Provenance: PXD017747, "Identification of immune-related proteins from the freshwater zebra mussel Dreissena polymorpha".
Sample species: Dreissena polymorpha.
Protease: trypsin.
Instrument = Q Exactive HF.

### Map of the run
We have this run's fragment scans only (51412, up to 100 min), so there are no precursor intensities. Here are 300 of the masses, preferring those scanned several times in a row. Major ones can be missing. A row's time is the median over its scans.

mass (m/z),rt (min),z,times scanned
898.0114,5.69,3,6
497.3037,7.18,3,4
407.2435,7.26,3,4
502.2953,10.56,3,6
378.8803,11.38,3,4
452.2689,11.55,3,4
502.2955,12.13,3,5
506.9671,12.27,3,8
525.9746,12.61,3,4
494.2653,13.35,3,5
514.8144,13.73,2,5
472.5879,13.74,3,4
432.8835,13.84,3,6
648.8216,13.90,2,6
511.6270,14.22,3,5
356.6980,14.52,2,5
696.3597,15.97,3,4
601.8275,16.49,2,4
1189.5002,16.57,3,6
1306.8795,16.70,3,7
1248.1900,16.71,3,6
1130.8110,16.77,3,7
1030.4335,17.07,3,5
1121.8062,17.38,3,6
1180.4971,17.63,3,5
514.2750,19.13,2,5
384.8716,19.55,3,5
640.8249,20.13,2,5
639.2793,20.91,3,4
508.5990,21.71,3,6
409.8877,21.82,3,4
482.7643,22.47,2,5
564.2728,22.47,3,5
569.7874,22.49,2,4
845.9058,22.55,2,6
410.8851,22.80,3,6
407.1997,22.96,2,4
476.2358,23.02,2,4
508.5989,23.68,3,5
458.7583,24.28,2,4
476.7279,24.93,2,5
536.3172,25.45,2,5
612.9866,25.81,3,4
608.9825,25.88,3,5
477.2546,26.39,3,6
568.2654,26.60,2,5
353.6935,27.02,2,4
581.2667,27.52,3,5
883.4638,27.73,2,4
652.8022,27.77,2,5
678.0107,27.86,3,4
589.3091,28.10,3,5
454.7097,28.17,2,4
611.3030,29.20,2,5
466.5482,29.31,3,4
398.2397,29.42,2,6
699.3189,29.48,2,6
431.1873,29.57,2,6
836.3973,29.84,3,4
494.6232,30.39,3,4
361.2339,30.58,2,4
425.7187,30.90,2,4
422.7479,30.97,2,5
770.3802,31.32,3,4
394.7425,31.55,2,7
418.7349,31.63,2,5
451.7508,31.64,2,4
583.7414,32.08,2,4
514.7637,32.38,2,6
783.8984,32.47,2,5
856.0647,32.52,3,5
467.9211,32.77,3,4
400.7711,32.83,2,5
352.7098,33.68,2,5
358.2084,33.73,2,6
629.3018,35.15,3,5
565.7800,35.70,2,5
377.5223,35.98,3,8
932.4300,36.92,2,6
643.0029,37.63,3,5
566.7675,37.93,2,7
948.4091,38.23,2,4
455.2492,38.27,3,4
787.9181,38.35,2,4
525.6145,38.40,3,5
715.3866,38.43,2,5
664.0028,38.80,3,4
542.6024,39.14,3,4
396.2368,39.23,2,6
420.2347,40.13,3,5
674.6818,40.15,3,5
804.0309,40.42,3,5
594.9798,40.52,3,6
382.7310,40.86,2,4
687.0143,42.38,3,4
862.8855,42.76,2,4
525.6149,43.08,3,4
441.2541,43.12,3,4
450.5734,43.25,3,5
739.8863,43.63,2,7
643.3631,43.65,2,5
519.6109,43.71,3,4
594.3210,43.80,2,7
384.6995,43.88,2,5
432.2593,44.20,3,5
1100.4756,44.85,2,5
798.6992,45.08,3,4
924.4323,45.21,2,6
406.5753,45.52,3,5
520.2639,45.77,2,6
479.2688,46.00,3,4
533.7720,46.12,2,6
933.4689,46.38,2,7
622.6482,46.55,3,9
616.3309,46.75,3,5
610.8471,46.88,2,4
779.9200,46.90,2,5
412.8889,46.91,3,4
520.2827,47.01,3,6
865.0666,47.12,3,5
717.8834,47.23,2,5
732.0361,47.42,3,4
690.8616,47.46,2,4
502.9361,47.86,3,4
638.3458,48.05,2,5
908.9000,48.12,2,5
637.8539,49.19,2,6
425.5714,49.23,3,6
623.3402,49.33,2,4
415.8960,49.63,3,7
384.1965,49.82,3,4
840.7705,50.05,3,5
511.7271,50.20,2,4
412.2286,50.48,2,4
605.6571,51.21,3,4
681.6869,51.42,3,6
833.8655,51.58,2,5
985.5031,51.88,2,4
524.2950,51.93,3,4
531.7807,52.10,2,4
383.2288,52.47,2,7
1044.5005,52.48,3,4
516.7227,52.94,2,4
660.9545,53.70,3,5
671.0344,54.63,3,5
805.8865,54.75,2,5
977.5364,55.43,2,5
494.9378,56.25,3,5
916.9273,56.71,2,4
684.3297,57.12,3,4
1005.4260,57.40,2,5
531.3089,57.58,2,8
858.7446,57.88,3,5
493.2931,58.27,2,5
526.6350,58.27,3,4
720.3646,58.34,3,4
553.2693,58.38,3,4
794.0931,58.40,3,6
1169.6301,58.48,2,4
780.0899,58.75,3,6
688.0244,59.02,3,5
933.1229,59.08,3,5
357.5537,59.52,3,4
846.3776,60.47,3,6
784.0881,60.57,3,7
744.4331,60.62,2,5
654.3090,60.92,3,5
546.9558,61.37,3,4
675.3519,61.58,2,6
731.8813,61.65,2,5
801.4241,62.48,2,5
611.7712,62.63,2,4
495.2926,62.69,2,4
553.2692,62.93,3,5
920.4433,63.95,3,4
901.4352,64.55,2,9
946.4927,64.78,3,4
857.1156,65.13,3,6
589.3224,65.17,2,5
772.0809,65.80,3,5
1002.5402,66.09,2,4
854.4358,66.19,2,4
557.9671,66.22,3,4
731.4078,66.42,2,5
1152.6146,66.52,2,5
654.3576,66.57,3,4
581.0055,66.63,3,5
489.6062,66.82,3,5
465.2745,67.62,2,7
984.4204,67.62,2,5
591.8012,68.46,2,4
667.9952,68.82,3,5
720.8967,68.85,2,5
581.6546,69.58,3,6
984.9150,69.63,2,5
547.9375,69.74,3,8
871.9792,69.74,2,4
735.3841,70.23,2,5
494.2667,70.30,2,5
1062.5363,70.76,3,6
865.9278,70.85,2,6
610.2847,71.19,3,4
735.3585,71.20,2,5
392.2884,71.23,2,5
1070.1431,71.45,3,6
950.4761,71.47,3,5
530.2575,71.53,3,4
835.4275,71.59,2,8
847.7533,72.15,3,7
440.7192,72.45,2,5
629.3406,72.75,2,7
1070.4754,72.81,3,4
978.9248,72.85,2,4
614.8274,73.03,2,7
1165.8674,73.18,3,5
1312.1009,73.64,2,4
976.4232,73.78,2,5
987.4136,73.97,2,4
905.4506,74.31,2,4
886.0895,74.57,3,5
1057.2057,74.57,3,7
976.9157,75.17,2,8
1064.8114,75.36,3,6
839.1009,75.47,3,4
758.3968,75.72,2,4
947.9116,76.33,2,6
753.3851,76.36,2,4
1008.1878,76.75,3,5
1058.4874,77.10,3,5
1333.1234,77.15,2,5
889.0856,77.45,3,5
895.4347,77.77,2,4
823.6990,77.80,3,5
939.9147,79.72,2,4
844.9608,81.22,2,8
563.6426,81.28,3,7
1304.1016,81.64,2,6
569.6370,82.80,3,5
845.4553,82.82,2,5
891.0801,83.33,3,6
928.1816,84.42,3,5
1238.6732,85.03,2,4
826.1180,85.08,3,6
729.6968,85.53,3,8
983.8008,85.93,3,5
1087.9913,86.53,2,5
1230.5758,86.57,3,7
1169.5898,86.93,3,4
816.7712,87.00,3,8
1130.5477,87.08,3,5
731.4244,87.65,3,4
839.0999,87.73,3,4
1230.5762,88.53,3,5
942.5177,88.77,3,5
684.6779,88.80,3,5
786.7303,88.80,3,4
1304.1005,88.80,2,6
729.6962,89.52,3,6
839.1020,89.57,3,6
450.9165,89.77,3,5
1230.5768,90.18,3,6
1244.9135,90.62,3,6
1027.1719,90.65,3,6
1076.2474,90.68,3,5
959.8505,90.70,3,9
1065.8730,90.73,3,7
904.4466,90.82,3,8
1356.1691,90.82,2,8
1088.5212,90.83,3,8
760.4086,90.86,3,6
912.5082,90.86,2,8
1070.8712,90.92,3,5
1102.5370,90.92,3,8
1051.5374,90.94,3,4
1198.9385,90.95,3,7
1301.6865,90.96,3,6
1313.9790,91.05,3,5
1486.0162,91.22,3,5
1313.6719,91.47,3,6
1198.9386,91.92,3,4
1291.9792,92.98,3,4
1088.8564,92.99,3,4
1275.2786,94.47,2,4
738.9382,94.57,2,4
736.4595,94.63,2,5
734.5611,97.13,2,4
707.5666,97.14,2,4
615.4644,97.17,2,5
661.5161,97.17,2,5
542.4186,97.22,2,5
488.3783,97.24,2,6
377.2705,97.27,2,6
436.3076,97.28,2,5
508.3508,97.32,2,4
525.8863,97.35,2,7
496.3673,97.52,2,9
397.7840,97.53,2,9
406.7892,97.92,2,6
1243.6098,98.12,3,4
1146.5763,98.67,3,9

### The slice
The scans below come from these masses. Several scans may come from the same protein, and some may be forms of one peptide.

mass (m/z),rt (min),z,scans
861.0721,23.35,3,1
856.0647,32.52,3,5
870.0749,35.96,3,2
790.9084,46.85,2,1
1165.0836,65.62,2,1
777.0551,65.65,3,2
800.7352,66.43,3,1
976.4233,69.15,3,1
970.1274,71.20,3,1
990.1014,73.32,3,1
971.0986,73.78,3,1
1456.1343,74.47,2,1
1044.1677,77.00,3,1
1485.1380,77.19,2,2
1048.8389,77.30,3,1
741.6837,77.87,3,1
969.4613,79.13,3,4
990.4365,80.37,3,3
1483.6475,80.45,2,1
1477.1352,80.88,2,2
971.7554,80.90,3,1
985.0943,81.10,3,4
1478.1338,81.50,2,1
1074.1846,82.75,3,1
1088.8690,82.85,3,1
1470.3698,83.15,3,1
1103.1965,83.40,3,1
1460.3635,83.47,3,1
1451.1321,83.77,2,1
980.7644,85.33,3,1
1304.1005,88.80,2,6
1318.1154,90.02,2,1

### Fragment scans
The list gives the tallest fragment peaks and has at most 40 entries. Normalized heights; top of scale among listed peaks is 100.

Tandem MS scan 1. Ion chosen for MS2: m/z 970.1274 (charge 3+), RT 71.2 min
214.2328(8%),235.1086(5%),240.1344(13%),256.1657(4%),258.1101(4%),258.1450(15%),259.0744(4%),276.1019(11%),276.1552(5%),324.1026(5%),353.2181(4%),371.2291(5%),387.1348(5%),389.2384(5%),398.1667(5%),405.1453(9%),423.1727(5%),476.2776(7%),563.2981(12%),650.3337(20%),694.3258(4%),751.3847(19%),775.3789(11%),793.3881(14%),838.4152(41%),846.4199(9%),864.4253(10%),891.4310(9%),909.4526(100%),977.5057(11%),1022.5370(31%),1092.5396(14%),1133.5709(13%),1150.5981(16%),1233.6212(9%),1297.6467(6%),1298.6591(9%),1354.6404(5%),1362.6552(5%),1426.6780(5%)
Proposed peptide: EKLC[Carbamidomethyl]YVALDFDQEM[Oxidation]QIASTSSSLEK
Reliability: 99%
Not ruled out: nothing close
Source protein: a variant or close relative of Actin (DPMN_090958, A0A9D4QYS5)
Peak labels: b2-H2O = 240.13; int(QE) = 258.11; b2 = 258.15; int(M[Oxidation]Q) = 276.10; y2 = 276.16; int(C[Carbamidomethyl]Y) = 324.10; b3-H2O = 353.22; b3 = 371.23; int(QEM[Oxidation]-H2O) = 387.13; y3 = 389.24; int(QEM[Oxidation]) = 405.15; int(C[Carbamidomethyl]YV) = 423.17; y4 = 476.28; y5 = 563.30; y6 = 650.33; b5 = 694.33; y7 = 751.38; b6-H2O = 775.38; b6 = 793.39; y8 = 838.42; b7-H2O = 846.42; b7 = 864.43; y9-H2O = 891.43; y9 = 909.45; b8 = 977.51; y10 = 1022.54; b9 = 1092.54; y11-NH3 = 1133.57; y11 = 1150.60; y12 = 1297.65; b11 = 1354.64; y13 = 1426.68

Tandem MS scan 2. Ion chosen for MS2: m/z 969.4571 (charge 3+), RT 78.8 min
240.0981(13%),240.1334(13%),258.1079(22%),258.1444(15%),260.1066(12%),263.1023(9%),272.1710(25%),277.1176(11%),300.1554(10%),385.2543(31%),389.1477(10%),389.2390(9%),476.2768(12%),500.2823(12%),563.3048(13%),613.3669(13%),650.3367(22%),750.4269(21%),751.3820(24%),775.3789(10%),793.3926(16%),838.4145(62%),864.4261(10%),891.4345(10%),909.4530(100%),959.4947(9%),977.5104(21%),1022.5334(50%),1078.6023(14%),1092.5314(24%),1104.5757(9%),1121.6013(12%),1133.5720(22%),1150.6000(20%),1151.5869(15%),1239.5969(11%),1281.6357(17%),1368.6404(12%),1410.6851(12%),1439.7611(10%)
Proposed peptide: none found

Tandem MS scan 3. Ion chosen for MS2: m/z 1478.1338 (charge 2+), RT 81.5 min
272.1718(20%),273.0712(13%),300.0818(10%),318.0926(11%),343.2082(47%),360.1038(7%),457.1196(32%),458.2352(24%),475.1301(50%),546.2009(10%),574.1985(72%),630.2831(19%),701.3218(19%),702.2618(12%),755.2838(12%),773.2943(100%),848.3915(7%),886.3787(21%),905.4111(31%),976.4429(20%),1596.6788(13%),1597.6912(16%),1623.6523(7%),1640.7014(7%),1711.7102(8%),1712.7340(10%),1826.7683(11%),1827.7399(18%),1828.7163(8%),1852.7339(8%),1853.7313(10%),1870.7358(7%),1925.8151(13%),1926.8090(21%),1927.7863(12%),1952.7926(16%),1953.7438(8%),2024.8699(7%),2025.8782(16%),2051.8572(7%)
Proposed peptide: [Acetyl]-C[Carbamidomethyl]DDEVAALVVDNGSGM[Oxidation]C[Carbamidomethyl]KAGFAGDDAPR
Reliability: 65%
Not ruled out: C[Carbamidomethyl]DDEVAALVVDNGSGM[Oxidation]C[Carbamidomethyl]K[Acetyl]AGFAGDDAPR - 25%
Source protein: a variant or close relative of Actin (DPMN_090958, A0A9D4QYS5)
Peak labels for the first candidate: y2 = 272.17; y3 = 343.21; int(DDE) = 360.10; y4 = 458.24; y6 = 630.28; y7 = 701.32; y8 = 848.39; y9 = 905.41; y10 = 976.44

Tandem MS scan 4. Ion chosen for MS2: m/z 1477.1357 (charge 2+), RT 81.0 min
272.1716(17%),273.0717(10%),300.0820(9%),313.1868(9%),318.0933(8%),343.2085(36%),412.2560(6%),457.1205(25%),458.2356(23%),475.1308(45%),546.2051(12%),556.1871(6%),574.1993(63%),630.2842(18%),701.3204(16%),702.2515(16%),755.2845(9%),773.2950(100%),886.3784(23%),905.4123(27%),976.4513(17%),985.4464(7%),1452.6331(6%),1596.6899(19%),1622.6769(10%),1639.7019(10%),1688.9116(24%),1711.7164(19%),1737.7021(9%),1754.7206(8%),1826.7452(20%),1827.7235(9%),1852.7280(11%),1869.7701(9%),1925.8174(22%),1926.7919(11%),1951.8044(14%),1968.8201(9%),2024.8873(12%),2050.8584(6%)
Proposed peptide: [Acetyl]-C[Carbamidomethyl]DEDVAALVIDNGSGMC[Carbamidomethyl]KAGFAGDDAPR
Reliability: 90%
Not ruled out: nothing close
Source protein: a variant or close relative of Actin (DPMN_090958, A0A9D4QYS5)
Peak labels: y2 = 272.17; y3 = 343.21; y4 = 458.24; y6 = 630.28; y7 = 701.32; y9 = 905.41; y10 = 976.45; y14 = 1452.63; y16 = 1596.69

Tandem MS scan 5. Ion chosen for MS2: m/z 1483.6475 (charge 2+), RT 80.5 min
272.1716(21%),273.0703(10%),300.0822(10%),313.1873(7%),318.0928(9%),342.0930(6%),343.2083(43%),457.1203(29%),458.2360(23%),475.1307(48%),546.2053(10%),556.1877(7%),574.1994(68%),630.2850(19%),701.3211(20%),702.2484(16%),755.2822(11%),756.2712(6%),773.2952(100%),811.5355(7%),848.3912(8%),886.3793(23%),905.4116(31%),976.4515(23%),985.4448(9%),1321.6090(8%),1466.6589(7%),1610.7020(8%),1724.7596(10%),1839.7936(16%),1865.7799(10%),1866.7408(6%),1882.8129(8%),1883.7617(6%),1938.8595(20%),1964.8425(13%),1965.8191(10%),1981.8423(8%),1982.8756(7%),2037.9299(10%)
Proposed peptide: [Acetyl]-DDSDFPPIVLDNGSGMC[Carbamidomethyl]KAGFAGDDAPR
Reliability: 90%
Not ruled out: nothing close
Source protein: a variant or close relative of Actin (DPMN_090958, A0A9D4QYS5)
Peak labels: y2 = 272.17; b2 = 273.07; int(DSD-H2O) = 300.08; int(DSD) = 318.09; b3-H2O = 342.09; y3 = 343.21; b4-H2O = 457.12; y4 = 458.24; b4 = 475.13; y6 = 630.29; y7 = 701.32; y8 = 848.39; y9 = 905.41; y10 = 976.45; y19 = 1938.86; y20 = 2037.93

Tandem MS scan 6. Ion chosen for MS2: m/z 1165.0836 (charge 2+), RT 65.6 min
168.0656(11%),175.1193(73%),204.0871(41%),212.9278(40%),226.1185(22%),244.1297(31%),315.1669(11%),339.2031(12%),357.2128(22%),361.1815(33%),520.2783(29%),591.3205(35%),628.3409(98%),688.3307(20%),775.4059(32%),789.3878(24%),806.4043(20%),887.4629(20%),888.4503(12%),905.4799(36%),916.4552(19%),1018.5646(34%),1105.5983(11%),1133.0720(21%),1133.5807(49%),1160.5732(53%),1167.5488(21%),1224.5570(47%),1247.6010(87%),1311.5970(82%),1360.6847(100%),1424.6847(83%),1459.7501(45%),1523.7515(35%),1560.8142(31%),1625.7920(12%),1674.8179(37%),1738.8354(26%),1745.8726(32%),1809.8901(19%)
Proposed peptide: KDLYANTVLSGGSTM[Oxidation]FPGIADR
Reliability: 99%
Not ruled out: nothing close
Source protein: a variant or close relative of Actin (DPMN_090958, A0A9D4QYS5)
Peak labels: y1 = 175.12; b2-H2O = 226.12; b2 = 244.13; int(NTV) = 315.17; b3-H2O = 339.20; b3 = 357.21; y3 = 361.18; b4 = 520.28; b5 = 591.32; y6 = 628.34; b6-NH3 = 688.33; y7 = 775.41; b7-NH3 = 789.39; b7 = 806.40; b8-H2O = 887.46; b8-NH3 = 888.45; b8 = 905.48; b9 = 1018.56; b10 = 1105.60; precursor-CH4SO^2 = 1133.07; precursor-CH4SO^2+i = 1133.58; y12-CH4SO = 1160.57; y11 = 1167.55; y12 = 1224.56; y13-CH4SO = 1247.60; y13 = 1311.60; y14-CH4SO = 1360.68; y14 = 1424.68; y15-CH4SO = 1459.75; y15 = 1523.75; y17 = 1738.84; y18-CH4SO = 1745.87; y18 = 1809.89

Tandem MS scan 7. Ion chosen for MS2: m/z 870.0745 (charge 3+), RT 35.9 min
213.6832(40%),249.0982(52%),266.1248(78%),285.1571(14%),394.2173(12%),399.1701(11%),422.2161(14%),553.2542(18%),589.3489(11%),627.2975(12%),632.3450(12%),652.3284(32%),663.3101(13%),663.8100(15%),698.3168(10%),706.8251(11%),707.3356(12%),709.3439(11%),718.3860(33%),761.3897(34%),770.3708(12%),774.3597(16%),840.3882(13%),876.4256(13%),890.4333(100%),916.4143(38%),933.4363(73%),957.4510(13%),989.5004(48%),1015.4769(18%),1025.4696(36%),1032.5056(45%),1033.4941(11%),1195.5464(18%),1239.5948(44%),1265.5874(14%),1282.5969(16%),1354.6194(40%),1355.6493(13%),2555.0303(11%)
Proposed peptide: HQGVMVGMGLKDC[Carbamidomethyl]YVGDEAQSK[Carbamyl]R
Reliability: 85%
Not ruled out: other - 15%
Source protein: a variant or close relative of Actin (DPMN_090958, A0A9D4QYS5)
Peak labels: b2-NH3 = 249.10; b2 = 266.12; int(QGV) = 285.16; a4 = 394.22; b4 = 422.22; b5 = 553.25; y5 = 632.35; b6 = 652.33; b13-H2O^2 = 698.32; b13^2 = 707.34; b7 = 709.34; y6 = 761.39; b8 = 840.39; y7 = 876.43; y8-NH3 = 916.41; y8 = 933.44; y9-NH3 = 1015.48; y9 = 1032.51; y10 = 1195.55

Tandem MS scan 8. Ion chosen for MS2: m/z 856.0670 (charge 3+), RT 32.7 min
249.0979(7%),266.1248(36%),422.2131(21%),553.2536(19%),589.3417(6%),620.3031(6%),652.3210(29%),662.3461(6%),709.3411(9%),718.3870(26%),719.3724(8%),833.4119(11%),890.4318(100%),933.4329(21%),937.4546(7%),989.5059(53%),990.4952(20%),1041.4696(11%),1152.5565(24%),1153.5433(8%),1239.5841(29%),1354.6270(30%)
Proposed peptide: HQGVMVGMGLKDC[Carbamidomethyl]YVGDEAQSKR isolated at M+1
Reliability: 60%
Not ruled out: other - 40%
Source protein: a variant or close relative of Actin (DPMN_090958, A0A9D4QYS5), if the peptide is right
Peak labels: b2-NH3 = 249.10; b2 = 266.12; b4 = 422.21; b5 = 553.25; y5 = 589.34; b6 = 652.32; b7 = 709.34; y6 = 718.39; y7 = 833.41; y8 = 890.43; y9 = 989.51; y10 = 1152.56

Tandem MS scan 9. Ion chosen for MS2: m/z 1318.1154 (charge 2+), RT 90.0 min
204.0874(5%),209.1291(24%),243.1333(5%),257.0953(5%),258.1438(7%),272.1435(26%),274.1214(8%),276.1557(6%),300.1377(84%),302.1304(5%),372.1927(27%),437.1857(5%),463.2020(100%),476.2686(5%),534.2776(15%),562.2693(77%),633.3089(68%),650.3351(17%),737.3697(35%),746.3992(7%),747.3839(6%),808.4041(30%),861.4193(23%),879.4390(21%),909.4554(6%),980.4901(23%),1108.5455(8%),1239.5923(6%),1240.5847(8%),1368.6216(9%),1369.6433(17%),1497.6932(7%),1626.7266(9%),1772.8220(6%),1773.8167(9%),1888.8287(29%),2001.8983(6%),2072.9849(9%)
Proposed peptide: LC[Carbamidomethyl]YVALDFEQEMRTAASSSSLEK
Reliability: 90%
Not ruled out: nothing close
Source protein: a variant or close relative of Actin (DPMN_090958, A0A9D4QYS5)
Peak labels: y2-H2O = 258.14; b2 = 274.12; y2 = 276.16; b3 = 437.19; y4 = 476.27; y6-NH3 = 633.31; y6 = 650.34; y7 = 737.37; y8 = 808.40; y9-H2O = 861.42; y9 = 879.44; y10 = 980.49; b11 = 1368.62

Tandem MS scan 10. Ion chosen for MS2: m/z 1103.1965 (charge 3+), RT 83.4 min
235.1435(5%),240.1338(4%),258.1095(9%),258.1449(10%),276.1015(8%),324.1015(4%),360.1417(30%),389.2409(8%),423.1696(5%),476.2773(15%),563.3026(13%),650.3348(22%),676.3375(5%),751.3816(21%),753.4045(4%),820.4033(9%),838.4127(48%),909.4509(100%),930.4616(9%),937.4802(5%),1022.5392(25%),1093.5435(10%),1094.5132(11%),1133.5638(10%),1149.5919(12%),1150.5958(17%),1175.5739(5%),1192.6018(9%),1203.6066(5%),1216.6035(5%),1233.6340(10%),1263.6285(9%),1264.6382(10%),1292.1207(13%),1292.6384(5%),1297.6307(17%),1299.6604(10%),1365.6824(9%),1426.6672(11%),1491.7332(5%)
Proposed peptide: DIK[Carbamyl]EKLC[Carbamidomethyl]YVALDFDQEM[Oxidation]QIASTSSSLEK
Reliability: 45%
Not ruled out: DIKEK[Carbamyl]LC[Carbamidomethyl]YVALDFDQEM[Oxidation]QIASTSSSLEK - 45%
Source protein: a variant or close relative of Actin (DPMN_090958, A0A9D4QYS5)
Peak labels for the first candidate: int(QE) = 258.11; y2-H2O = 258.14; int(M[Oxidation]Q) = 276.10; int(C[Carbamidomethyl]Y) = 324.10; y3 = 389.24; int(C[Carbamidomethyl]YV) = 423.17; y4 = 476.28; y5 = 563.30; y6 = 650.33; y7 = 751.38; b6-NH3 = 753.40; y8-H2O = 820.40; y8 = 838.41; y9 = 909.45; b7 = 930.46; y10 = 1022.54; b8 = 1093.54; y11-NH3 = 1133.56; y11 = 1150.60; b9-NH3 = 1175.57; b9 = 1192.60; y12-CH4SO = 1233.63; b10 = 1263.63; b10+i = 1264.64; y12 = 1297.63; y13 = 1426.67; b12 = 1491.73

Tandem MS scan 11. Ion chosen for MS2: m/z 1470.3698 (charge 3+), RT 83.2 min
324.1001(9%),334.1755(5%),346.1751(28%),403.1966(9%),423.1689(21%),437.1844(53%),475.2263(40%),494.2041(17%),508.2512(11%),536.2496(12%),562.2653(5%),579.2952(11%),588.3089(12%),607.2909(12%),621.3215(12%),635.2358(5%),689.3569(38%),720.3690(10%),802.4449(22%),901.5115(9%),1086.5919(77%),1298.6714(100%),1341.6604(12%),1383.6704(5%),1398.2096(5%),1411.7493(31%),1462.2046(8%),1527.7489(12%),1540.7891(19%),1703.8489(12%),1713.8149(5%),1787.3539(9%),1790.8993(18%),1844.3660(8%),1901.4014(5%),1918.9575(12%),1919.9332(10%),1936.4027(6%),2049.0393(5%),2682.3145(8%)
Proposed peptide: LC[Carbamidomethyl]YVALDFDQEMQ[Deamidated]IASTSSSLEKSYELPDGQVITIGNER isolated at M+1
Reliability: 85%
Not ruled out: other - 15%
Source protein: a variant or close relative of Actin (DPMN_090958, A0A9D4QYS5)
Peak labels: int(C[Carbamidomethyl]Y) = 324.10; int(YVA) = 334.18; int(C[Carbamidomethyl]YV) = 423.17; b3 = 437.18; y4 = 475.23; int(C[Carbamidomethyl]YVA) = 494.20; b4 = 536.25; a5 = 579.30; y5 = 588.31; b5 = 607.29; y6 = 689.36; b6 = 720.37; y7 = 802.44; y8 = 901.51; y10 = 1086.59; y12 = 1298.67; y13 = 1411.75; y27^2 = 1462.20; y28^2 = 1527.75; y14 = 1540.79; y15 = 1703.85; y31^2 = 1713.81; y32^2 = 1787.35; y16 = 1790.90; y34^2 = 1901.40; y17 = 1918.96

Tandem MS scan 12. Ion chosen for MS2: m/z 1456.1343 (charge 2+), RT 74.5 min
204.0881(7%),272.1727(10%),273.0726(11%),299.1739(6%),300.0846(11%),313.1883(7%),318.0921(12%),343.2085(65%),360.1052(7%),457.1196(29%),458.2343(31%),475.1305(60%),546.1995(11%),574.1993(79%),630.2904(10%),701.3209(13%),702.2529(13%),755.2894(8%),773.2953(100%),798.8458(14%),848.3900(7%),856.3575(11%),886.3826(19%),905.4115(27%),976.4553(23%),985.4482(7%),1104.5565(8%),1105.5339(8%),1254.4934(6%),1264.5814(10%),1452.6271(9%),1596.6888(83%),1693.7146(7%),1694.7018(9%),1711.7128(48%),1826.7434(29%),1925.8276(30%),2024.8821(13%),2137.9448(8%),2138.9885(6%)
Against scan 4, the neutral mass is about 42.00 Da lighter. Shared peaks include that scan's y3, y4, y6, y7, y9, y10, y14 and y16.
Proposed peptide: C[Carbamidomethyl]DEDVAALVIDNGSGMC[Carbamidomethyl]KAGFAGDDAPR
Reliability: 90%
Not ruled out: nothing close
Source protein: a variant or close relative of Actin (DPMN_090958, A0A9D4QYS5)
Peak labels: y2 = 272.17; y3 = 343.21; int(DED) = 360.11; y4 = 458.23; y6 = 630.29; y7 = 701.32; y16^2 = 798.85; y8 = 848.39; b8-H2O = 856.36; y9 = 905.41; y10 = 976.46; y11 = 1104.56; y12 = 1264.58; y14 = 1452.63; y16 = 1596.69; y17-NH3 = 1693.71

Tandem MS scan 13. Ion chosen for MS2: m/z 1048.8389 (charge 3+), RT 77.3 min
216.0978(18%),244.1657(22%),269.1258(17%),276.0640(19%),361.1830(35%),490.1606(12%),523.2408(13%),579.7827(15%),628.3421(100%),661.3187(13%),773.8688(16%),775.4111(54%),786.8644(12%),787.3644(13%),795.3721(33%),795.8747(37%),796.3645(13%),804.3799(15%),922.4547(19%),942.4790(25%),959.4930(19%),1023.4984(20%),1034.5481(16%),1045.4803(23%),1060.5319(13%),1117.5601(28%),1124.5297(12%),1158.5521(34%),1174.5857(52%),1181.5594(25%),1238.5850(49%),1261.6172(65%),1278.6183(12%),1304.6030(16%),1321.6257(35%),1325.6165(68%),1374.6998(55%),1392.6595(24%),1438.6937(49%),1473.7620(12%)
Proposed peptide: C[Carbamidomethyl]DVDIRK[Carbamyl]DLYANTVLSGGTTM[Oxidation]FPGIADR
Reliability: 90%
Not ruled out: nothing close
Source protein: a variant or close relative of Actin (DPMN_090958, A0A9D4QYS5)
Peak labels: int(NT) = 216.10; b2 = 276.06; y3 = 361.18; b4 = 490.16; b8^2 = 523.24; b9^2 = 579.78; y6 = 628.34; b10^2 = 661.32; y7 = 775.41; b13-H2O^2 = 795.37; b13-NH3^2 = 795.87; b13^2 = 804.38; y8 = 922.45; y9-CH4SO = 959.49; y9 = 1023.50; b8 = 1045.48; y11-CH4SO = 1117.56; y10 = 1124.53; b9 = 1158.55; y12-CH4SO = 1174.59; y11 = 1181.56; y12 = 1238.59; y13-CH4SO = 1261.62; b10-NH3 = 1304.60; b10 = 1321.63; y13 = 1325.62; y14-CH4SO = 1374.70; b11 = 1392.66; y14 = 1438.69; y15-CH4SO = 1473.76

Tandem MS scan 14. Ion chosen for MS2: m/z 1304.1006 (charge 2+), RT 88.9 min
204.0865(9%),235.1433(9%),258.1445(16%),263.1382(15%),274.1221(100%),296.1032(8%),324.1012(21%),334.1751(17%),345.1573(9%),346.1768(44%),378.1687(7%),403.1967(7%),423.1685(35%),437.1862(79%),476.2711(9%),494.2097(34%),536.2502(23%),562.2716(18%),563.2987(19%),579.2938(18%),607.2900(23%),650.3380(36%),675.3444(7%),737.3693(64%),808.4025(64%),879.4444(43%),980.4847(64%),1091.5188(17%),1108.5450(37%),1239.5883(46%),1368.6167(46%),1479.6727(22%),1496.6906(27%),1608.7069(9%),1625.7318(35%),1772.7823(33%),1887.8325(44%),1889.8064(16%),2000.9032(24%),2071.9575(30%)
Proposed peptide: LC[Carbamidomethyl]YVALDFEQEMQTAASSSSLEK
Reliability: 99%
Not ruled out: nothing close
Source protein: a variant or close relative of Actin (DPMN_090958, A0A9D4QYS5)
Peak labels: int(YV-CO) = 235.14; y2-H2O = 258.14; int(YV) = 263.14; b2 = 274.12; int(C[Carbamidomethyl]Y) = 324.10; int(YVA) = 334.18; int(C[Carbamidomethyl]YV) = 423.17; b3 = 437.19; y4 = 476.27; int(C[Carbamidomethyl]YVA) = 494.21; b4 = 536.25; y5 = 563.30; a5 = 579.29; b5 = 607.29; y6 = 650.34; y7 = 737.37; y8 = 808.40; y9 = 879.44; y10 = 980.48; y11-NH3 = 1091.52; y11 = 1108.55; b10 = 1239.59; b11 = 1368.62; y14-NH3 = 1479.67; y14 = 1496.69; y15-NH3 = 1608.71; y15 = 1625.73; y16 = 1772.78; y17 = 1887.83; y18 = 2000.90; y19 = 2071.96

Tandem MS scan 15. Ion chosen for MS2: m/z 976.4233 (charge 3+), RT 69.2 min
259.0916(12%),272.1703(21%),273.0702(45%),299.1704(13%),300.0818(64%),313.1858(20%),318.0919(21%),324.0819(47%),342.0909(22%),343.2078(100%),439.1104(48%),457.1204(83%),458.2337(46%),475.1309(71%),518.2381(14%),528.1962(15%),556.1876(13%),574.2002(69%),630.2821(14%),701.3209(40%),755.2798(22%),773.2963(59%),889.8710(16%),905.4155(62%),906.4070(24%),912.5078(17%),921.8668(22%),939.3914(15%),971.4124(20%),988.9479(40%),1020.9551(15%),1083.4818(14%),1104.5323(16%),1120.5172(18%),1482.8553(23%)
Relative to scan 12, the neutral mass is about 15.99 Da heavier. The peaks in common include scan 12's y2, y3, y4, y6, y7, y9 and y11.
Proposed peptide: C[Carbamidomethyl]DEDVAALVIDNGSGM[Oxidation]C[Carbamidomethyl]KAGFAGDDAPR
Reliability: 90%
Not ruled out: nothing close
Source protein: a variant or close relative of Actin (DPMN_090958, A0A9D4QYS5)
Peak labels: y2 = 272.17; y3 = 343.21; y4 = 458.23; y6 = 630.28; y7 = 701.32; y9 = 905.42; y11 = 1104.53

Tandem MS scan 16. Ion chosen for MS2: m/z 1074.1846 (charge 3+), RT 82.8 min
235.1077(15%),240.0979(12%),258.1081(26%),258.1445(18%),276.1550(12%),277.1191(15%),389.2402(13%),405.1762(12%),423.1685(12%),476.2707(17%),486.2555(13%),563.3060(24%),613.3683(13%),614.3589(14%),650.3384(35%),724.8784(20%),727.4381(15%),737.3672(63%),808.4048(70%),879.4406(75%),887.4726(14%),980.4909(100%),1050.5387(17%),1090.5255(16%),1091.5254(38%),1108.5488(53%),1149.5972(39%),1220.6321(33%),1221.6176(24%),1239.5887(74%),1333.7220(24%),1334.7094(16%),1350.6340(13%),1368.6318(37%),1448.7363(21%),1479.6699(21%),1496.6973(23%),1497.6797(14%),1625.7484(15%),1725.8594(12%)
Relative to scan 14, this peptide measures about 613.35 Da heavier. The peaks in common include scan 14's y6, y7, y8, y9, y10, y11, y14 and y15. Moved by the same mass: scan 14's b2 to 887.47 (b7 here), b3 to 1050.54 (b8 here), b4 to 1149.60 (b9 here), b5 to 1220.63 (b10 here).
Proposed peptide: DIKEKLC[Carbamidomethyl]YVALDFEQEMQTAASSSSLEK
Reliability: 99%
Not ruled out: nothing close
Source protein: a variant or close relative of Actin (DPMN_090958, A0A9D4QYS5)
Peak labels: int(EQ-H2O) = 240.10; int(EQ) = 258.11; y2-H2O = 258.14; y2 = 276.16; int(FE) = 277.12; y3 = 389.24; int(FEQ) = 405.18; int(C[Carbamidomethyl]YV) = 423.17; y4 = 476.27; b4 = 486.26; y5 = 563.31; b5 = 614.36; y6 = 650.34; b12^2 = 724.88; b6 = 727.44; y7 = 737.37; y8 = 808.40; y9 = 879.44; b7 = 887.47; y10 = 980.49; b8 = 1050.54; y11-H2O = 1090.53; y11-NH3 = 1091.53; y11 = 1108.55; b9 = 1149.60; b10 = 1220.63; y12 = 1239.59; b11 = 1333.72; y13-H2O = 1350.63; y13 = 1368.63; b12 = 1448.74; y14-NH3 = 1479.67; y14 = 1496.70; y15 = 1625.75

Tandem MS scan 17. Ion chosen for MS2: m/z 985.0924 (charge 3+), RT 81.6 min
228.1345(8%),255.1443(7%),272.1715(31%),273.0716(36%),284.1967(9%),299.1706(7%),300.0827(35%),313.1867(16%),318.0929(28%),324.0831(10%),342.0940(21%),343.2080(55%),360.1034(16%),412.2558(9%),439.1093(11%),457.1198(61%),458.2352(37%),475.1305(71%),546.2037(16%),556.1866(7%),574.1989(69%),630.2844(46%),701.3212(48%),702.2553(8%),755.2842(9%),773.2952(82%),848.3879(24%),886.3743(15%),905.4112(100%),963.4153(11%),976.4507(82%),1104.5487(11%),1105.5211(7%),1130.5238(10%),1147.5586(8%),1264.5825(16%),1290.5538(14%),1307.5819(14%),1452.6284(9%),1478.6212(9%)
Same neutral mass as scan 4, in a different charge state. Recurring here: scan 4's y2, y3, y4, y6, y7, y9, y10 and y14.
Proposed peptide: [Acetyl]-C[Carbamidomethyl]DEDVAALVIDNGSGMC[Carbamidomethyl]KAGFAGDDAPR
Reliability: 90%
Not ruled out: nothing close
Source protein: a variant or close relative of Actin (DPMN_090958, A0A9D4QYS5)
Peak labels: y2-NH3 = 255.14; y2 = 272.17; int(ALV) = 284.20; int(DED-H2O) = 342.09; y3 = 343.21; int(DED) = 360.10; y4 = 458.24; y6 = 630.28; y7 = 701.32; y8 = 848.39; y9 = 905.41; y10 = 976.45; y11 = 1104.55; y12 = 1264.58; y14 = 1452.63

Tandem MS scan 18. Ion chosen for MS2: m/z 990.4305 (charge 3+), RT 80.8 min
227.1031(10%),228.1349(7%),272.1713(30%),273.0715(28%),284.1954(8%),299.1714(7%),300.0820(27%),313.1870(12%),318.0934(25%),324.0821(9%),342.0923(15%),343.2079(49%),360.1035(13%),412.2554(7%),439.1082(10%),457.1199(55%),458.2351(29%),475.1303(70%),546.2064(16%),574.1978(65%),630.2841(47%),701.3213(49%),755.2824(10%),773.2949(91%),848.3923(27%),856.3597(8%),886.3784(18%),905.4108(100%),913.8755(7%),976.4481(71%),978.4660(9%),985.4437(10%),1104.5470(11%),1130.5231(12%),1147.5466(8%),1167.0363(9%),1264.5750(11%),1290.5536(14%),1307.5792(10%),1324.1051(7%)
Against scan 4, this peptide measures about 16.01 Da heavier. The peaks in common include scan 4's y2, y3, y4, y6, y7, y9 and y10.
Proposed peptide: [Acetyl]-C[Carbamidomethyl]DEDVAALVIDNGSGM[Oxidation]C[Carbamidomethyl]KAGFAGDDAPR
Reliability: 90%
Not ruled out: nothing close
Source protein: a variant or close relative of Actin (DPMN_090958, A0A9D4QYS5)
Peak labels: y2 = 272.17; int(ALV) = 284.20; int(DED-H2O) = 342.09; y3 = 343.21; int(DED) = 360.10; y4 = 458.24; y6 = 630.28; y7 = 701.32; y8 = 848.39; y9 = 905.41; y10 = 976.45; y11 = 1104.55; y12 = 1264.58

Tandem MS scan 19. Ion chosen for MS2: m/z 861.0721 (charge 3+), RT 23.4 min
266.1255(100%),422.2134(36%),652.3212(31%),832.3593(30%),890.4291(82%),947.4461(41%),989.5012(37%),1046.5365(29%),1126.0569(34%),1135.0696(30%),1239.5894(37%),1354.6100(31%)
Compared with scan 7, this peptide measures about 27.01 Da lighter. The peaks in common include scan 7's b2, b4 and b6.
Proposed peptide: HQGVMVGM[Oxidation]GLKDC[Carbamidomethyl]YVGDEAQSKR
Reliability: 60%
Not ruled out: other - 40%
Source protein: a variant or close relative of Actin (DPMN_090958, A0A9D4QYS5), if the peptide is right
Peak labels: b2 = 266.13; b4 = 422.21; b6 = 652.32; y8 = 890.43; y9 = 989.50

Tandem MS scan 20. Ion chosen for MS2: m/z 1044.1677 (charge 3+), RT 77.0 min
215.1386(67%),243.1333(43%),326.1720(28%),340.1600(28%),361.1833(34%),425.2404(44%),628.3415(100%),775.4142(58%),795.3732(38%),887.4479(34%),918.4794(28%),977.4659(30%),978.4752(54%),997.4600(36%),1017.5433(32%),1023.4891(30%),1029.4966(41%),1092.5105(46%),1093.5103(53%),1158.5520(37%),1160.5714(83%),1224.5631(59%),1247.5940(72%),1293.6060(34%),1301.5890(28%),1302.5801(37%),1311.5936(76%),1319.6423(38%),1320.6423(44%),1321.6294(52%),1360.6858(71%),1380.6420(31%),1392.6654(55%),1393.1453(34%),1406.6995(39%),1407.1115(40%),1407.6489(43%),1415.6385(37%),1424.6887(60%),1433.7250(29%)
Proposed peptide: C[Carbamidomethyl]DVDIRK[Carbamyl]DLYANTVLSGGSTM[Oxidation]FPGIADR
Reliability: 40%
Not ruled out: other - 60%
Source protein: a variant or close relative of Actin (DPMN_090958, A0A9D4QYS5), if the peptide is right
Peak labels: y3 = 361.18; y6 = 628.34; y7 = 775.41; b13-H2O^2 = 795.37; y19-NH3^2 = 978.48; y9 = 1023.49; y10-H2O = 1092.51; y10-NH3 = 1093.51; b9 = 1158.55; y12-CH4SO = 1160.57; y12 = 1224.56; y13-CH4SO = 1247.59; y13-H2O = 1293.61; y13 = 1311.59; b10 = 1321.63; y14-CH4SO = 1360.69; b11 = 1392.67; y14-H2O = 1406.70; y14-NH3 = 1407.65; y14 = 1424.69

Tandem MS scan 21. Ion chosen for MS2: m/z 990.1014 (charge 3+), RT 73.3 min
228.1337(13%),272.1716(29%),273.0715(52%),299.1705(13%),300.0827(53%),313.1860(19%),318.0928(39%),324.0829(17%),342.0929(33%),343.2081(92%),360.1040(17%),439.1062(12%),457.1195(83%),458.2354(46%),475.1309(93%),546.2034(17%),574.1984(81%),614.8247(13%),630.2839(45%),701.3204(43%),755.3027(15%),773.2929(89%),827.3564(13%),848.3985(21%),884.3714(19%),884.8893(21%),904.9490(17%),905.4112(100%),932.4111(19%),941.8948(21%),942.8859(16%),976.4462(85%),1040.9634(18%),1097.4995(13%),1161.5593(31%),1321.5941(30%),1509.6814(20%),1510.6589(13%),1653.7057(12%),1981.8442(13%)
Relative to scan 12, the neutral mass is about 57.03 Da heavier. Shared peaks include scan 12's y2, y3, y4, y6, y7, y9 and y10. Shifted by that mass, divided by the ion's charge: scan 12's y11 to 1161.56, y12 to 1321.59, y16 to 1653.71, y16^2 to 827.36.
Proposed peptide: C[Carbamidomethyl]DEDVAALVIDNGSGMC[Carbamidomethyl]K[Carbamidomethyl]AGFAGDDAPR
Reliability: 90%
Not ruled out: nothing close
Source protein: a variant or close relative of Actin (DPMN_090958, A0A9D4QYS5)
Peak labels: y2 = 272.17; int(DED-H2O) = 342.09; y3 = 343.21; int(DED) = 360.10; y4 = 458.24; y6 = 630.28; y7 = 701.32; y16^2 = 827.36; y17^2 = 884.37; y9 = 905.41; y18^2 = 941.89; y10 = 976.45; y11 = 1161.56; y12 = 1321.59; y16 = 1653.71

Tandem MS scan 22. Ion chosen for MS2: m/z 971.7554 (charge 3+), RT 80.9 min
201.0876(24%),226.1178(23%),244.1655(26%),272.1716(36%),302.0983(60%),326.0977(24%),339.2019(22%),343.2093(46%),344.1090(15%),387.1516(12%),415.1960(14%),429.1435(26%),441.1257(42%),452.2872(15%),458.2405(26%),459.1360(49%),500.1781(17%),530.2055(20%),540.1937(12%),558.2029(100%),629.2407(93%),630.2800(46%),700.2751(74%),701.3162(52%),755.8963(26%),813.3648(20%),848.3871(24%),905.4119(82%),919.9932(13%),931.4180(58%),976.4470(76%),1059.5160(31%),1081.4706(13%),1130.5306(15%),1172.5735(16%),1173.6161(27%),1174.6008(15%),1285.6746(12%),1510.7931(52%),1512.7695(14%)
Proposed peptide: C[Carbamidomethyl]DDEVAALVVDNGSGM[Oxidation]C[Carbamidomethyl]KAGFAGDDAPR
Reliability: 90%
Not ruled out: nothing close
Source protein: a variant or close relative of Actin (DPMN_090958, A0A9D4QYS5)
Peak labels: y2 = 272.17; int(DDA) = 302.10; y3 = 343.21; y4 = 458.24; y6 = 630.28; y7 = 701.32; y8 = 848.39; y9 = 905.41; y10 = 976.45

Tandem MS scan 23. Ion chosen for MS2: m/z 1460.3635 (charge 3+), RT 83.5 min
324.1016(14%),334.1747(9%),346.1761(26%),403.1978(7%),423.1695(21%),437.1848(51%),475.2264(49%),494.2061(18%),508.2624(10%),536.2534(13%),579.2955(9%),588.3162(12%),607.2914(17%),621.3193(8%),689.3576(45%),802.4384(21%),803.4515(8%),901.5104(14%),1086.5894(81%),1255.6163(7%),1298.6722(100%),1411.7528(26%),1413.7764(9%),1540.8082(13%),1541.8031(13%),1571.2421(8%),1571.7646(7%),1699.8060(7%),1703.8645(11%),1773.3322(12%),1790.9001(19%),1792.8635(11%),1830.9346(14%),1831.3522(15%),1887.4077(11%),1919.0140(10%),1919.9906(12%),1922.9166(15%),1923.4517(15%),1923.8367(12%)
Against scan 14, the neutral mass is about 1771.88 Da heavier. Recurring here: that scan's b3, b4 and b5.
Proposed peptide: LC[Carbamidomethyl]YVALDFEQEMQTAASSSSLEKSYELPDGQVITIGNER
Reliability: 90%
Not ruled out: nothing close
Source protein: a variant or close relative of Actin (DPMN_090958, A0A9D4QYS5)
Peak labels: int(C[Carbamidomethyl]Y) = 324.10; int(YVA) = 334.17; int(C[Carbamidomethyl]YV) = 423.17; b3 = 437.18; y4 = 475.23; int(C[Carbamidomethyl]YVA) = 494.21; a4 = 508.26; b4 = 536.25; a5 = 579.30; y5 = 588.32; b5 = 607.29; y6 = 689.36; y7 = 802.44; y8 = 901.51; y10 = 1086.59; y12 = 1298.67; y13 = 1411.75; y14 = 1540.81; y14+i = 1541.80; y15 = 1703.86; y16 = 1790.90

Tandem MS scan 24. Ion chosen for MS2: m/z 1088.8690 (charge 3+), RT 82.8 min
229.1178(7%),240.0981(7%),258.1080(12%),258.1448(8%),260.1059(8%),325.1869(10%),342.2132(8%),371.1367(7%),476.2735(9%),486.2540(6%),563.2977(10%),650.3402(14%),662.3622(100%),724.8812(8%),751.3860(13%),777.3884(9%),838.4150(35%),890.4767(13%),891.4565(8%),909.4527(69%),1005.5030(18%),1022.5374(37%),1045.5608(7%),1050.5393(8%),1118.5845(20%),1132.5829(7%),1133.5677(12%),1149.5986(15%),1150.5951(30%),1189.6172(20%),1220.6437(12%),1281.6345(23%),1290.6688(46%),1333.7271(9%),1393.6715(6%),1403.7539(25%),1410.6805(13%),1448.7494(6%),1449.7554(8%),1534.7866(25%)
Against scan 1, the neutral mass is about 356.22 Da heavier. Recurring here: scan 1's y4, y5, y6, y7, y8, y9, y10 and y11. Moved by the same mass: that scan's b5 to 1050.54 (b8 here), b6 to 1149.60 (b9 here), b7 to 1220.64 (b10 here), b8 to 1333.73 (b11 here), b9 to 1448.75 (b12 here).
Proposed peptide: DIKEKLC[Carbamidomethyl]YVALDFDQEM[Oxidation]QIASTSSSLEK
Reliability: 90%
Not ruled out: nothing close
Source protein: a variant or close relative of Actin (DPMN_090958, A0A9D4QYS5)
Peak labels: b2 = 229.12; int(QE-H2O) = 240.10; int(QE) = 258.11; y2-H2O = 258.14; y4 = 476.27; b4 = 486.25; y5 = 563.30; y6 = 650.34; b12^2 = 724.88; y7 = 751.39; y8 = 838.42; y9-H2O = 891.46; y9 = 909.45; y10-NH3 = 1005.50; y10 = 1022.54; b8 = 1050.54; b9-NH3 = 1132.58; y11-NH3 = 1133.57; b9 = 1149.60; y11 = 1150.60; b10 = 1220.64; b11 = 1333.73; b12 = 1448.75; b12+i = 1449.76

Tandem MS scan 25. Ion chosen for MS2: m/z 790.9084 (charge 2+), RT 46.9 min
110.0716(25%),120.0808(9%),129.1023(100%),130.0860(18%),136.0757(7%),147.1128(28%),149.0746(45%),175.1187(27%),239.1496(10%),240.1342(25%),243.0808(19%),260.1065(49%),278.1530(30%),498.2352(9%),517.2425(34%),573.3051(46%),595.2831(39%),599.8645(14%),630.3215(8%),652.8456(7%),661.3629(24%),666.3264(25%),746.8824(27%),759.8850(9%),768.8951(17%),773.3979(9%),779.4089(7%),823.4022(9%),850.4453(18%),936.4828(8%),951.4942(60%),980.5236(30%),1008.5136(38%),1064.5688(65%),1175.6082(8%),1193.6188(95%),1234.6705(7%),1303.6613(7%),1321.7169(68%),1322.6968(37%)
Proposed peptide: MQKEITALAP[Oxidation]STM[Oxidation]K
Reliability: 70%
Not ruled out: other - 30%
Source protein: a variant or close relative of Actin (DPMN_090958, A0A9D4QYS5), if the peptide is right
Peak labels: y1-H2O = 129.10; y1-NH3 = 130.09; y1 = 147.11; b2-NH3 = 243.08; b2 = 260.11; b4 = 517.24; y5 = 595.28; b5 = 630.32; y12-NH3^2 = 652.85; y12^2 = 661.36; y6 = 666.33; y7 = 779.41; y8 = 850.45; y9 = 951.49; y10 = 1064.57; y11-H2O = 1175.61; y11 = 1193.62; y12 = 1321.72

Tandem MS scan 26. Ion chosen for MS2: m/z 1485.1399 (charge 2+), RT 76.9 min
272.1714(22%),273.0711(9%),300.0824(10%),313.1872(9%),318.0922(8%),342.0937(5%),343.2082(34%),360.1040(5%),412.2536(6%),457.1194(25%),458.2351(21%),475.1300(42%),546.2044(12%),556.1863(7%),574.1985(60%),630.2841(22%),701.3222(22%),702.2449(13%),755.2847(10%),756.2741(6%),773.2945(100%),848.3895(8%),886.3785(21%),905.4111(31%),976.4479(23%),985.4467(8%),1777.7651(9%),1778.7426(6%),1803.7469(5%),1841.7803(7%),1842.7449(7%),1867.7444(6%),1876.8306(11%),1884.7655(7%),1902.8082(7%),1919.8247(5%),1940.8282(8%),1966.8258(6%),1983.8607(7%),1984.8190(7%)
Same neutral mass as scan 18, at another charge, but 4 min earlier. Recurring here: scan 18's y2, y3, y4, y6, y7, y8, y9 and y10.
Proposed peptide: [Acetyl]-C[Carbamidomethyl]DEDVAALVIDNGSGM[Oxidation]C[Carbamidomethyl]KAGFAGDDAPR
Reliability: 85%
Not ruled out: other - 15%
Source protein: a variant or close relative of Actin (DPMN_090958, A0A9D4QYS5)
Peak labels: y2 = 272.17; int(DED-H2O) = 342.09; y3 = 343.21; int(DED) = 360.10; y4 = 458.24; y6 = 630.28; y7 = 701.32; y8 = 848.39; y9 = 905.41; y10 = 976.45; y18-CH4SO = 1777.77

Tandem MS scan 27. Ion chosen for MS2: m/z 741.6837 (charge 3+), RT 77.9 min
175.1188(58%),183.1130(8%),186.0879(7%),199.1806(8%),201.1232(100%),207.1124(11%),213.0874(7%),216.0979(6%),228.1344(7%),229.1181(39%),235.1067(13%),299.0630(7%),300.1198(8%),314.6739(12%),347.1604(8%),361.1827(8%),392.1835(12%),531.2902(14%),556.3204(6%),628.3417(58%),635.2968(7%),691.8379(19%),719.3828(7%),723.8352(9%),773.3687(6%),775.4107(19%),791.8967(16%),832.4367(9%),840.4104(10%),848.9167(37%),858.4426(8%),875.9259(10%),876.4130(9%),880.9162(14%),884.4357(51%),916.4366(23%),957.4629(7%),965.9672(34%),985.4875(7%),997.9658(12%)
Proposed peptide: unknown

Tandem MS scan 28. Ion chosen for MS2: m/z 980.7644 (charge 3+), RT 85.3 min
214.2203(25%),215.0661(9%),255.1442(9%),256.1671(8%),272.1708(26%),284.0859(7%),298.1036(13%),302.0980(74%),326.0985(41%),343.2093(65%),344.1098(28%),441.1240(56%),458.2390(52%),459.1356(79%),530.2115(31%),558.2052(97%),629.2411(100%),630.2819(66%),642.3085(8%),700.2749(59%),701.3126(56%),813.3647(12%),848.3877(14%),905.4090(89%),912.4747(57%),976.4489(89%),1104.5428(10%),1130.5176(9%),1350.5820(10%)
Against scan 5, the neutral mass is about 26.01 Da lighter. Recurring here: that scan's y2, y3, y4, y6, y7, y8, y9 and y10.
Proposed peptide: DDSDFPPIVLDNGSGM[Oxidation]C[Carbamidomethyl]KAGFAGDDAPR
Reliability: 90%
Not ruled out: nothing close
Source protein: a variant or close relative of Actin (DPMN_090958, A0A9D4QYS5)
Peak labels: y2-NH3 = 255.14; y2 = 272.17; int(DDA) = 302.10; y3 = 343.21; y4 = 458.24; y6 = 630.28; y7 = 701.31; y8 = 848.39; y9 = 905.41; y10 = 976.45; y11 = 1104.54

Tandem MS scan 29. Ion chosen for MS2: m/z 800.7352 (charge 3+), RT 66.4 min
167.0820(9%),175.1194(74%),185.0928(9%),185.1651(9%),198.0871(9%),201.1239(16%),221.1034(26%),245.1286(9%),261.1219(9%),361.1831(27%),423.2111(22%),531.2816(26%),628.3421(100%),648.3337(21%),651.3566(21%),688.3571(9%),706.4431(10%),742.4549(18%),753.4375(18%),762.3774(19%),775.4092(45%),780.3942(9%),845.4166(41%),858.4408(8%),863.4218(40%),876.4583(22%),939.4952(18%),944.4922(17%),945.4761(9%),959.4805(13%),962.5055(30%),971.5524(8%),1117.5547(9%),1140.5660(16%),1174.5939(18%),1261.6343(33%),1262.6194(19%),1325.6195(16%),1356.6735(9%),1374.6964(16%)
Proposed peptide: K[Carbamidomethyl]DLYANTVLSGGTTM[Oxidation]FPGIADR
Reliability: 25%
Not ruled out: [Carbamidomethyl]-KDLYANTVLSGGTTM[Oxidation]FPGIADR - 15%; other - 60%
Source protein: a variant or close relative of Actin (DPMN_090958, A0A9D4QYS5), if the peptide is right
Peak labels for the first candidate: y1 = 175.12; int(TV) = 201.12; int(FP) = 245.13; y3 = 361.18; b7-H2O^2 = 423.21; y5 = 531.28; y6 = 628.34; b5 = 648.33; b6 = 762.38; y7 = 775.41; b7-H2O = 845.42; y8-CH4SO = 858.44; b7 = 863.42; b8-H2O = 944.49; b8-NH3 = 945.48; b8 = 962.51; y13 = 1325.62; y14-CH4SO = 1374.70

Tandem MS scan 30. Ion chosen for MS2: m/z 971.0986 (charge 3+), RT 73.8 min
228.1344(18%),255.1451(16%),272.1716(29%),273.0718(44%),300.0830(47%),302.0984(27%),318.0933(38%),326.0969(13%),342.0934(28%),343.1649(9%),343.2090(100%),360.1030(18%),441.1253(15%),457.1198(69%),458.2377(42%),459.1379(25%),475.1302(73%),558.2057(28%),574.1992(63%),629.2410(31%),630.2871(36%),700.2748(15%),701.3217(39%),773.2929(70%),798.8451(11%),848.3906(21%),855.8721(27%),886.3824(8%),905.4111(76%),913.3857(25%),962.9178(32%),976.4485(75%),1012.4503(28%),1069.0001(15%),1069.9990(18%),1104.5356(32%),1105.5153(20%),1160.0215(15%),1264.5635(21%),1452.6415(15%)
The same neutral mass as scan 12, at another charge. Recurring here: that scan's y7, y8, y9, y10, y11, y12, y14 and y16^2.
Proposed peptide: C[Carbamidomethyl]DEDVAALVIDNGSGMC[Carbamidomethyl]KAGFAGDDAPR
Reliability: 99%
Not ruled out: nothing close
Source protein: a variant or close relative of Actin (DPMN_090958, A0A9D4QYS5)
Peak labels: y2-NH3 = 255.15; y2 = 272.17; int(DDA) = 302.10; int(DED-H2O) = 342.09; y3 = 343.21; int(DED) = 360.10; y4 = 458.24; y6 = 630.29; y7 = 701.32; y16^2 = 798.85; y8 = 848.39; y17^2 = 855.87; y9 = 905.41; y18^2 = 913.39; y10 = 976.45; y11 = 1104.54; y12 = 1264.56; y14 = 1452.64

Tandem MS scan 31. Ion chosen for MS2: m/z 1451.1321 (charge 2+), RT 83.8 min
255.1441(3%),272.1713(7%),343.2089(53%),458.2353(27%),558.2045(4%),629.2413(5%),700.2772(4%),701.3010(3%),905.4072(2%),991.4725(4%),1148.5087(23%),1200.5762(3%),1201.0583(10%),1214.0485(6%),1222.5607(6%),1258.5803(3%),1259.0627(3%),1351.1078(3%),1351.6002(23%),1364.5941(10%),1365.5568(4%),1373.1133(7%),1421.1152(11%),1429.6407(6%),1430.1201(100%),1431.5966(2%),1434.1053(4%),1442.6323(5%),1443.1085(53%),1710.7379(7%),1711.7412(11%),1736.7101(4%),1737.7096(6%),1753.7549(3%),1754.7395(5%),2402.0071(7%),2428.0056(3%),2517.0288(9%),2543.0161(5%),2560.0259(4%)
Proposed peptide: YDEDIAGVVIDN[Deamidated]GSGMC[Carbamidomethyl]KAGFAGDDAPR
Reliability: 50%
Not ruled out: YDEDIAGVVIDNGSGMC[Carbamidomethyl]KAGFAGDDAPR isolated at M+1 - 5%; other - 45%
Source protein: a variant or close relative of Actin (DPMN_090958, A0A9D4QYS5), if the peptide is right
Peak labels for the first candidate: y2-NH3 = 255.14; y2 = 272.17; y3 = 343.21; y4 = 458.24; y9 = 905.41; precursor-NH3^2 = 1442.63

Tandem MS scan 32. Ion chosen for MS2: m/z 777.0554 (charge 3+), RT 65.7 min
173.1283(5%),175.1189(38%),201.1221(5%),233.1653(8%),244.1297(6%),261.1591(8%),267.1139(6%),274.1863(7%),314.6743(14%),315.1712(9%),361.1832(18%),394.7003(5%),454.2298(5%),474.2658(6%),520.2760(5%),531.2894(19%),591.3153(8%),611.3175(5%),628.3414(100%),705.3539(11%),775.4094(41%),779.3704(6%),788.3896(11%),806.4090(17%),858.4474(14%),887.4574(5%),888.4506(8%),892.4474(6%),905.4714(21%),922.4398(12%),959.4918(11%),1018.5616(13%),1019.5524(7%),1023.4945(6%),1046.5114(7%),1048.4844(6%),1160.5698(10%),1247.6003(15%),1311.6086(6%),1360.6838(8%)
Same neutral mass as scan 6, in a different charge state and at about the same time. Recurring here: scan 6's b7, b8, b9, y1, y3, y6, y7 and y13.
Proposed peptide: KDLYANTVLSGGSTM[Oxidation]FPGIADR
Reliability: 99%
Not ruled out: nothing close
Source protein: a variant or close relative of Actin (DPMN_090958, A0A9D4QYS5)
Peak labels: int(TV-CO) = 173.13; y1 = 175.12; int(TV) = 201.12; b2 = 244.13; y6^2 = 314.67; y3 = 361.18; b7-H2O^2 = 394.70; int(PGIAD) = 454.23; y4 = 474.27; b4 = 520.28; y5 = 531.29; b5 = 591.32; y6-NH3 = 611.32; y6 = 628.34; b6 = 705.35; y7 = 775.41; b7-H2O = 788.39; b7 = 806.41; y8-CH4SO = 858.45; b8-H2O = 887.46; b8-NH3 = 888.45; b8 = 905.47; y8 = 922.44; y9-CH4SO = 959.49; b9 = 1018.56; y9 = 1023.49; y12-CH4SO = 1160.57; y13-CH4SO = 1247.60; y13 = 1311.61; y14-CH4SO = 1360.68

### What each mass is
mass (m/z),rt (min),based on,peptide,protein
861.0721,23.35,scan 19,HQGVMVGM[Oxidation]GLKDC[Carbamidomethyl]YVGDEAQSKR (uncertain),"a variant or close relative of Actin (A0A9D4QYS5), if the peptide is right"
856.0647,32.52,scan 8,HQGVMVGMGLKDC[Carbamidomethyl]YVGDEAQSKR isolated at M+1 (uncertain),"a variant or close relative of Actin (A0A9D4QYS5), if the peptide is right"
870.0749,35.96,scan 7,HQGVMVGMGLKDC[Carbamidomethyl]YVGDEAQSK[Carbamyl]R,a variant or close relative of Actin (A0A9D4QYS5)
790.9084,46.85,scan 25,MQKEITALAP[Oxidation]STM[Oxidation]K (uncertain),"a variant or close relative of Actin (A0A9D4QYS5), if the peptide is right"
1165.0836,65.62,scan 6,KDLYANTVLSGGSTM[Oxidation]FPGIADR,a variant or close relative of Actin (A0A9D4QYS5)
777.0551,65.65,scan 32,KDLYANTVLSGGSTM[Oxidation]FPGIADR,a variant or close relative of Actin (A0A9D4QYS5)
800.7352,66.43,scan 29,K[Carbamidomethyl]DLYANTVLSGGTTM[Oxidation]FPGIADR (only a guess),"a variant or close relative of Actin (A0A9D4QYS5), if the peptide is right"
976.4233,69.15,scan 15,C[Carbamidomethyl]DEDVAALVIDNGSGM[Oxidation]C[Carbamidomethyl]KAGFAGDDAPR,a variant or close relative of Actin (A0A9D4QYS5)
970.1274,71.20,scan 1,EKLC[Carbamidomethyl]YVALDFDQEM[Oxidation]QIASTSSSLEK,a variant or close relative of Actin (A0A9D4QYS5)
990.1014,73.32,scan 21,C[Carbamidomethyl]DEDVAALVIDNGSGMC[Carbamidomethyl]K[Carbamidomethyl]AGFAGDDAPR,a variant or close relative of Actin (A0A9D4QYS5)
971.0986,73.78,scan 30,C[Carbamidomethyl]DEDVAALVIDNGSGMC[Carbamidomethyl]KAGFAGDDAPR,a variant or close relative of Actin (A0A9D4QYS5)
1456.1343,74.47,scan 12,C[Carbamidomethyl]DEDVAALVIDNGSGMC[Carbamidomethyl]KAGFAGDDAPR,a variant or close relative of Actin (A0A9D4QYS5)
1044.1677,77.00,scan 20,C[Carbamidomethyl]DVDIRK[Carbamyl]DLYANTVLSGGSTM[Oxidation]FPGIADR (only a guess),"a variant or close relative of Actin (A0A9D4QYS5), if the peptide is right"
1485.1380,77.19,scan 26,[Acetyl]-C[Carbamidomethyl]DEDVAALVIDNGSGM[Oxidation]C[Carbamidomethyl]KAGFAGDDAPR,a variant or close relative of Actin (A0A9D4QYS5)
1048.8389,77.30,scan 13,C[Carbamidomethyl]DVDIRK[Carbamyl]DLYANTVLSGGTTM[Oxidation]FPGIADR,a variant or close relative of Actin (A0A9D4QYS5)
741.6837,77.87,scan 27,unlabelled,-
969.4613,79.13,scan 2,unlabelled,-
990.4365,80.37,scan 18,[Acetyl]-C[Carbamidomethyl]DEDVAALVIDNGSGM[Oxidation]C[Carbamidomethyl]KAGFAGDDAPR,a variant or close relative of Actin (A0A9D4QYS5)
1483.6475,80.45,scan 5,[Acetyl]-DDSDFPPIVLDNGSGMC[Carbamidomethyl]KAGFAGDDAPR,a variant or close relative of Actin (A0A9D4QYS5)
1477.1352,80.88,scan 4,[Acetyl]-C[Carbamidomethyl]DEDVAALVIDNGSGMC[Carbamidomethyl]KAGFAGDDAPR,a variant or close relative of Actin (A0A9D4QYS5)
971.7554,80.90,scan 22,C[Carbamidomethyl]DDEVAALVVDNGSGM[Oxidation]C[Carbamidomethyl]KAGFAGDDAPR,a variant or close relative of Actin (A0A9D4QYS5)
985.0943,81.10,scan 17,[Acetyl]-C[Carbamidomethyl]DEDVAALVIDNGSGMC[Carbamidomethyl]KAGFAGDDAPR,a variant or close relative of Actin (A0A9D4QYS5)
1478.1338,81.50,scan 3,[Acetyl]-C[Carbamidomethyl]DDEVAALVVDNGSGM[Oxidation]C[Carbamidomethyl]KAGFAGDDAPR (site uncertain),a variant or close relative of Actin (A0A9D4QYS5)
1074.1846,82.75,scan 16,DIKEKLC[Carbamidomethyl]YVALDFEQEMQTAASSSSLEK,a variant or close relative of Actin (A0A9D4QYS5)
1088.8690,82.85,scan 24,DIKEKLC[Carbamidomethyl]YVALDFDQEM[Oxidation]QIASTSSSLEK,a variant or close relative of Actin (A0A9D4QYS5)
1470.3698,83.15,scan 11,LC[Carbamidomethyl]YVALDFDQEMQ[Deamidated]IASTSSSLEKSYELPDGQVITIGNER isolated at M+1,a variant or close relative of Actin (A0A9D4QYS5)
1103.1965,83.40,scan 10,DIK[Carbamyl]EKLC[Carbamidomethyl]YVALDFDQEM[Oxidation]QIASTSSSLEK (site uncertain),a variant or close relative of Actin (A0A9D4QYS5)
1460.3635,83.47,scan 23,LC[Carbamidomethyl]YVALDFEQEMQTAASSSSLEKSYELPDGQVITIGNER,a variant or close relative of Actin (A0A9D4QYS5)
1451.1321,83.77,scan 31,YDEDIAGVVIDN[Deamidated]GSGMC[Carbamidomethyl]KAGFAGDDAPR (uncertain),"a variant or close relative of Actin (A0A9D4QYS5), if the peptide is right"
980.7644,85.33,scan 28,DDSDFPPIVLDNGSGM[Oxidation]C[Carbamidomethyl]KAGFAGDDAPR,a variant or close relative of Actin (A0A9D4QYS5)
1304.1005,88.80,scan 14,LC[Carbamidomethyl]YVALDFEQEMQTAASSSSLEK,a variant or close relative of Actin (A0A9D4QYS5)
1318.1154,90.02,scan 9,LC[Carbamidomethyl]YVALDFEQEMRTAASSSSLEK,a variant or close relative of Actin (A0A9D4QYS5)

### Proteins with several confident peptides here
- Scans 1, 3, 4, 5, 6, 7, 9, 10, 11, 12, 13, 14, 15, 16, 17, 18, 21, 22, 23, 24, 26, 28, 30 and 32: 13 peptides of Actin (DPMN_090958, A0A9D4QYS5) or of its close relatives. Scans 8, 19, 20, 25, 29 and 31 may belong here too.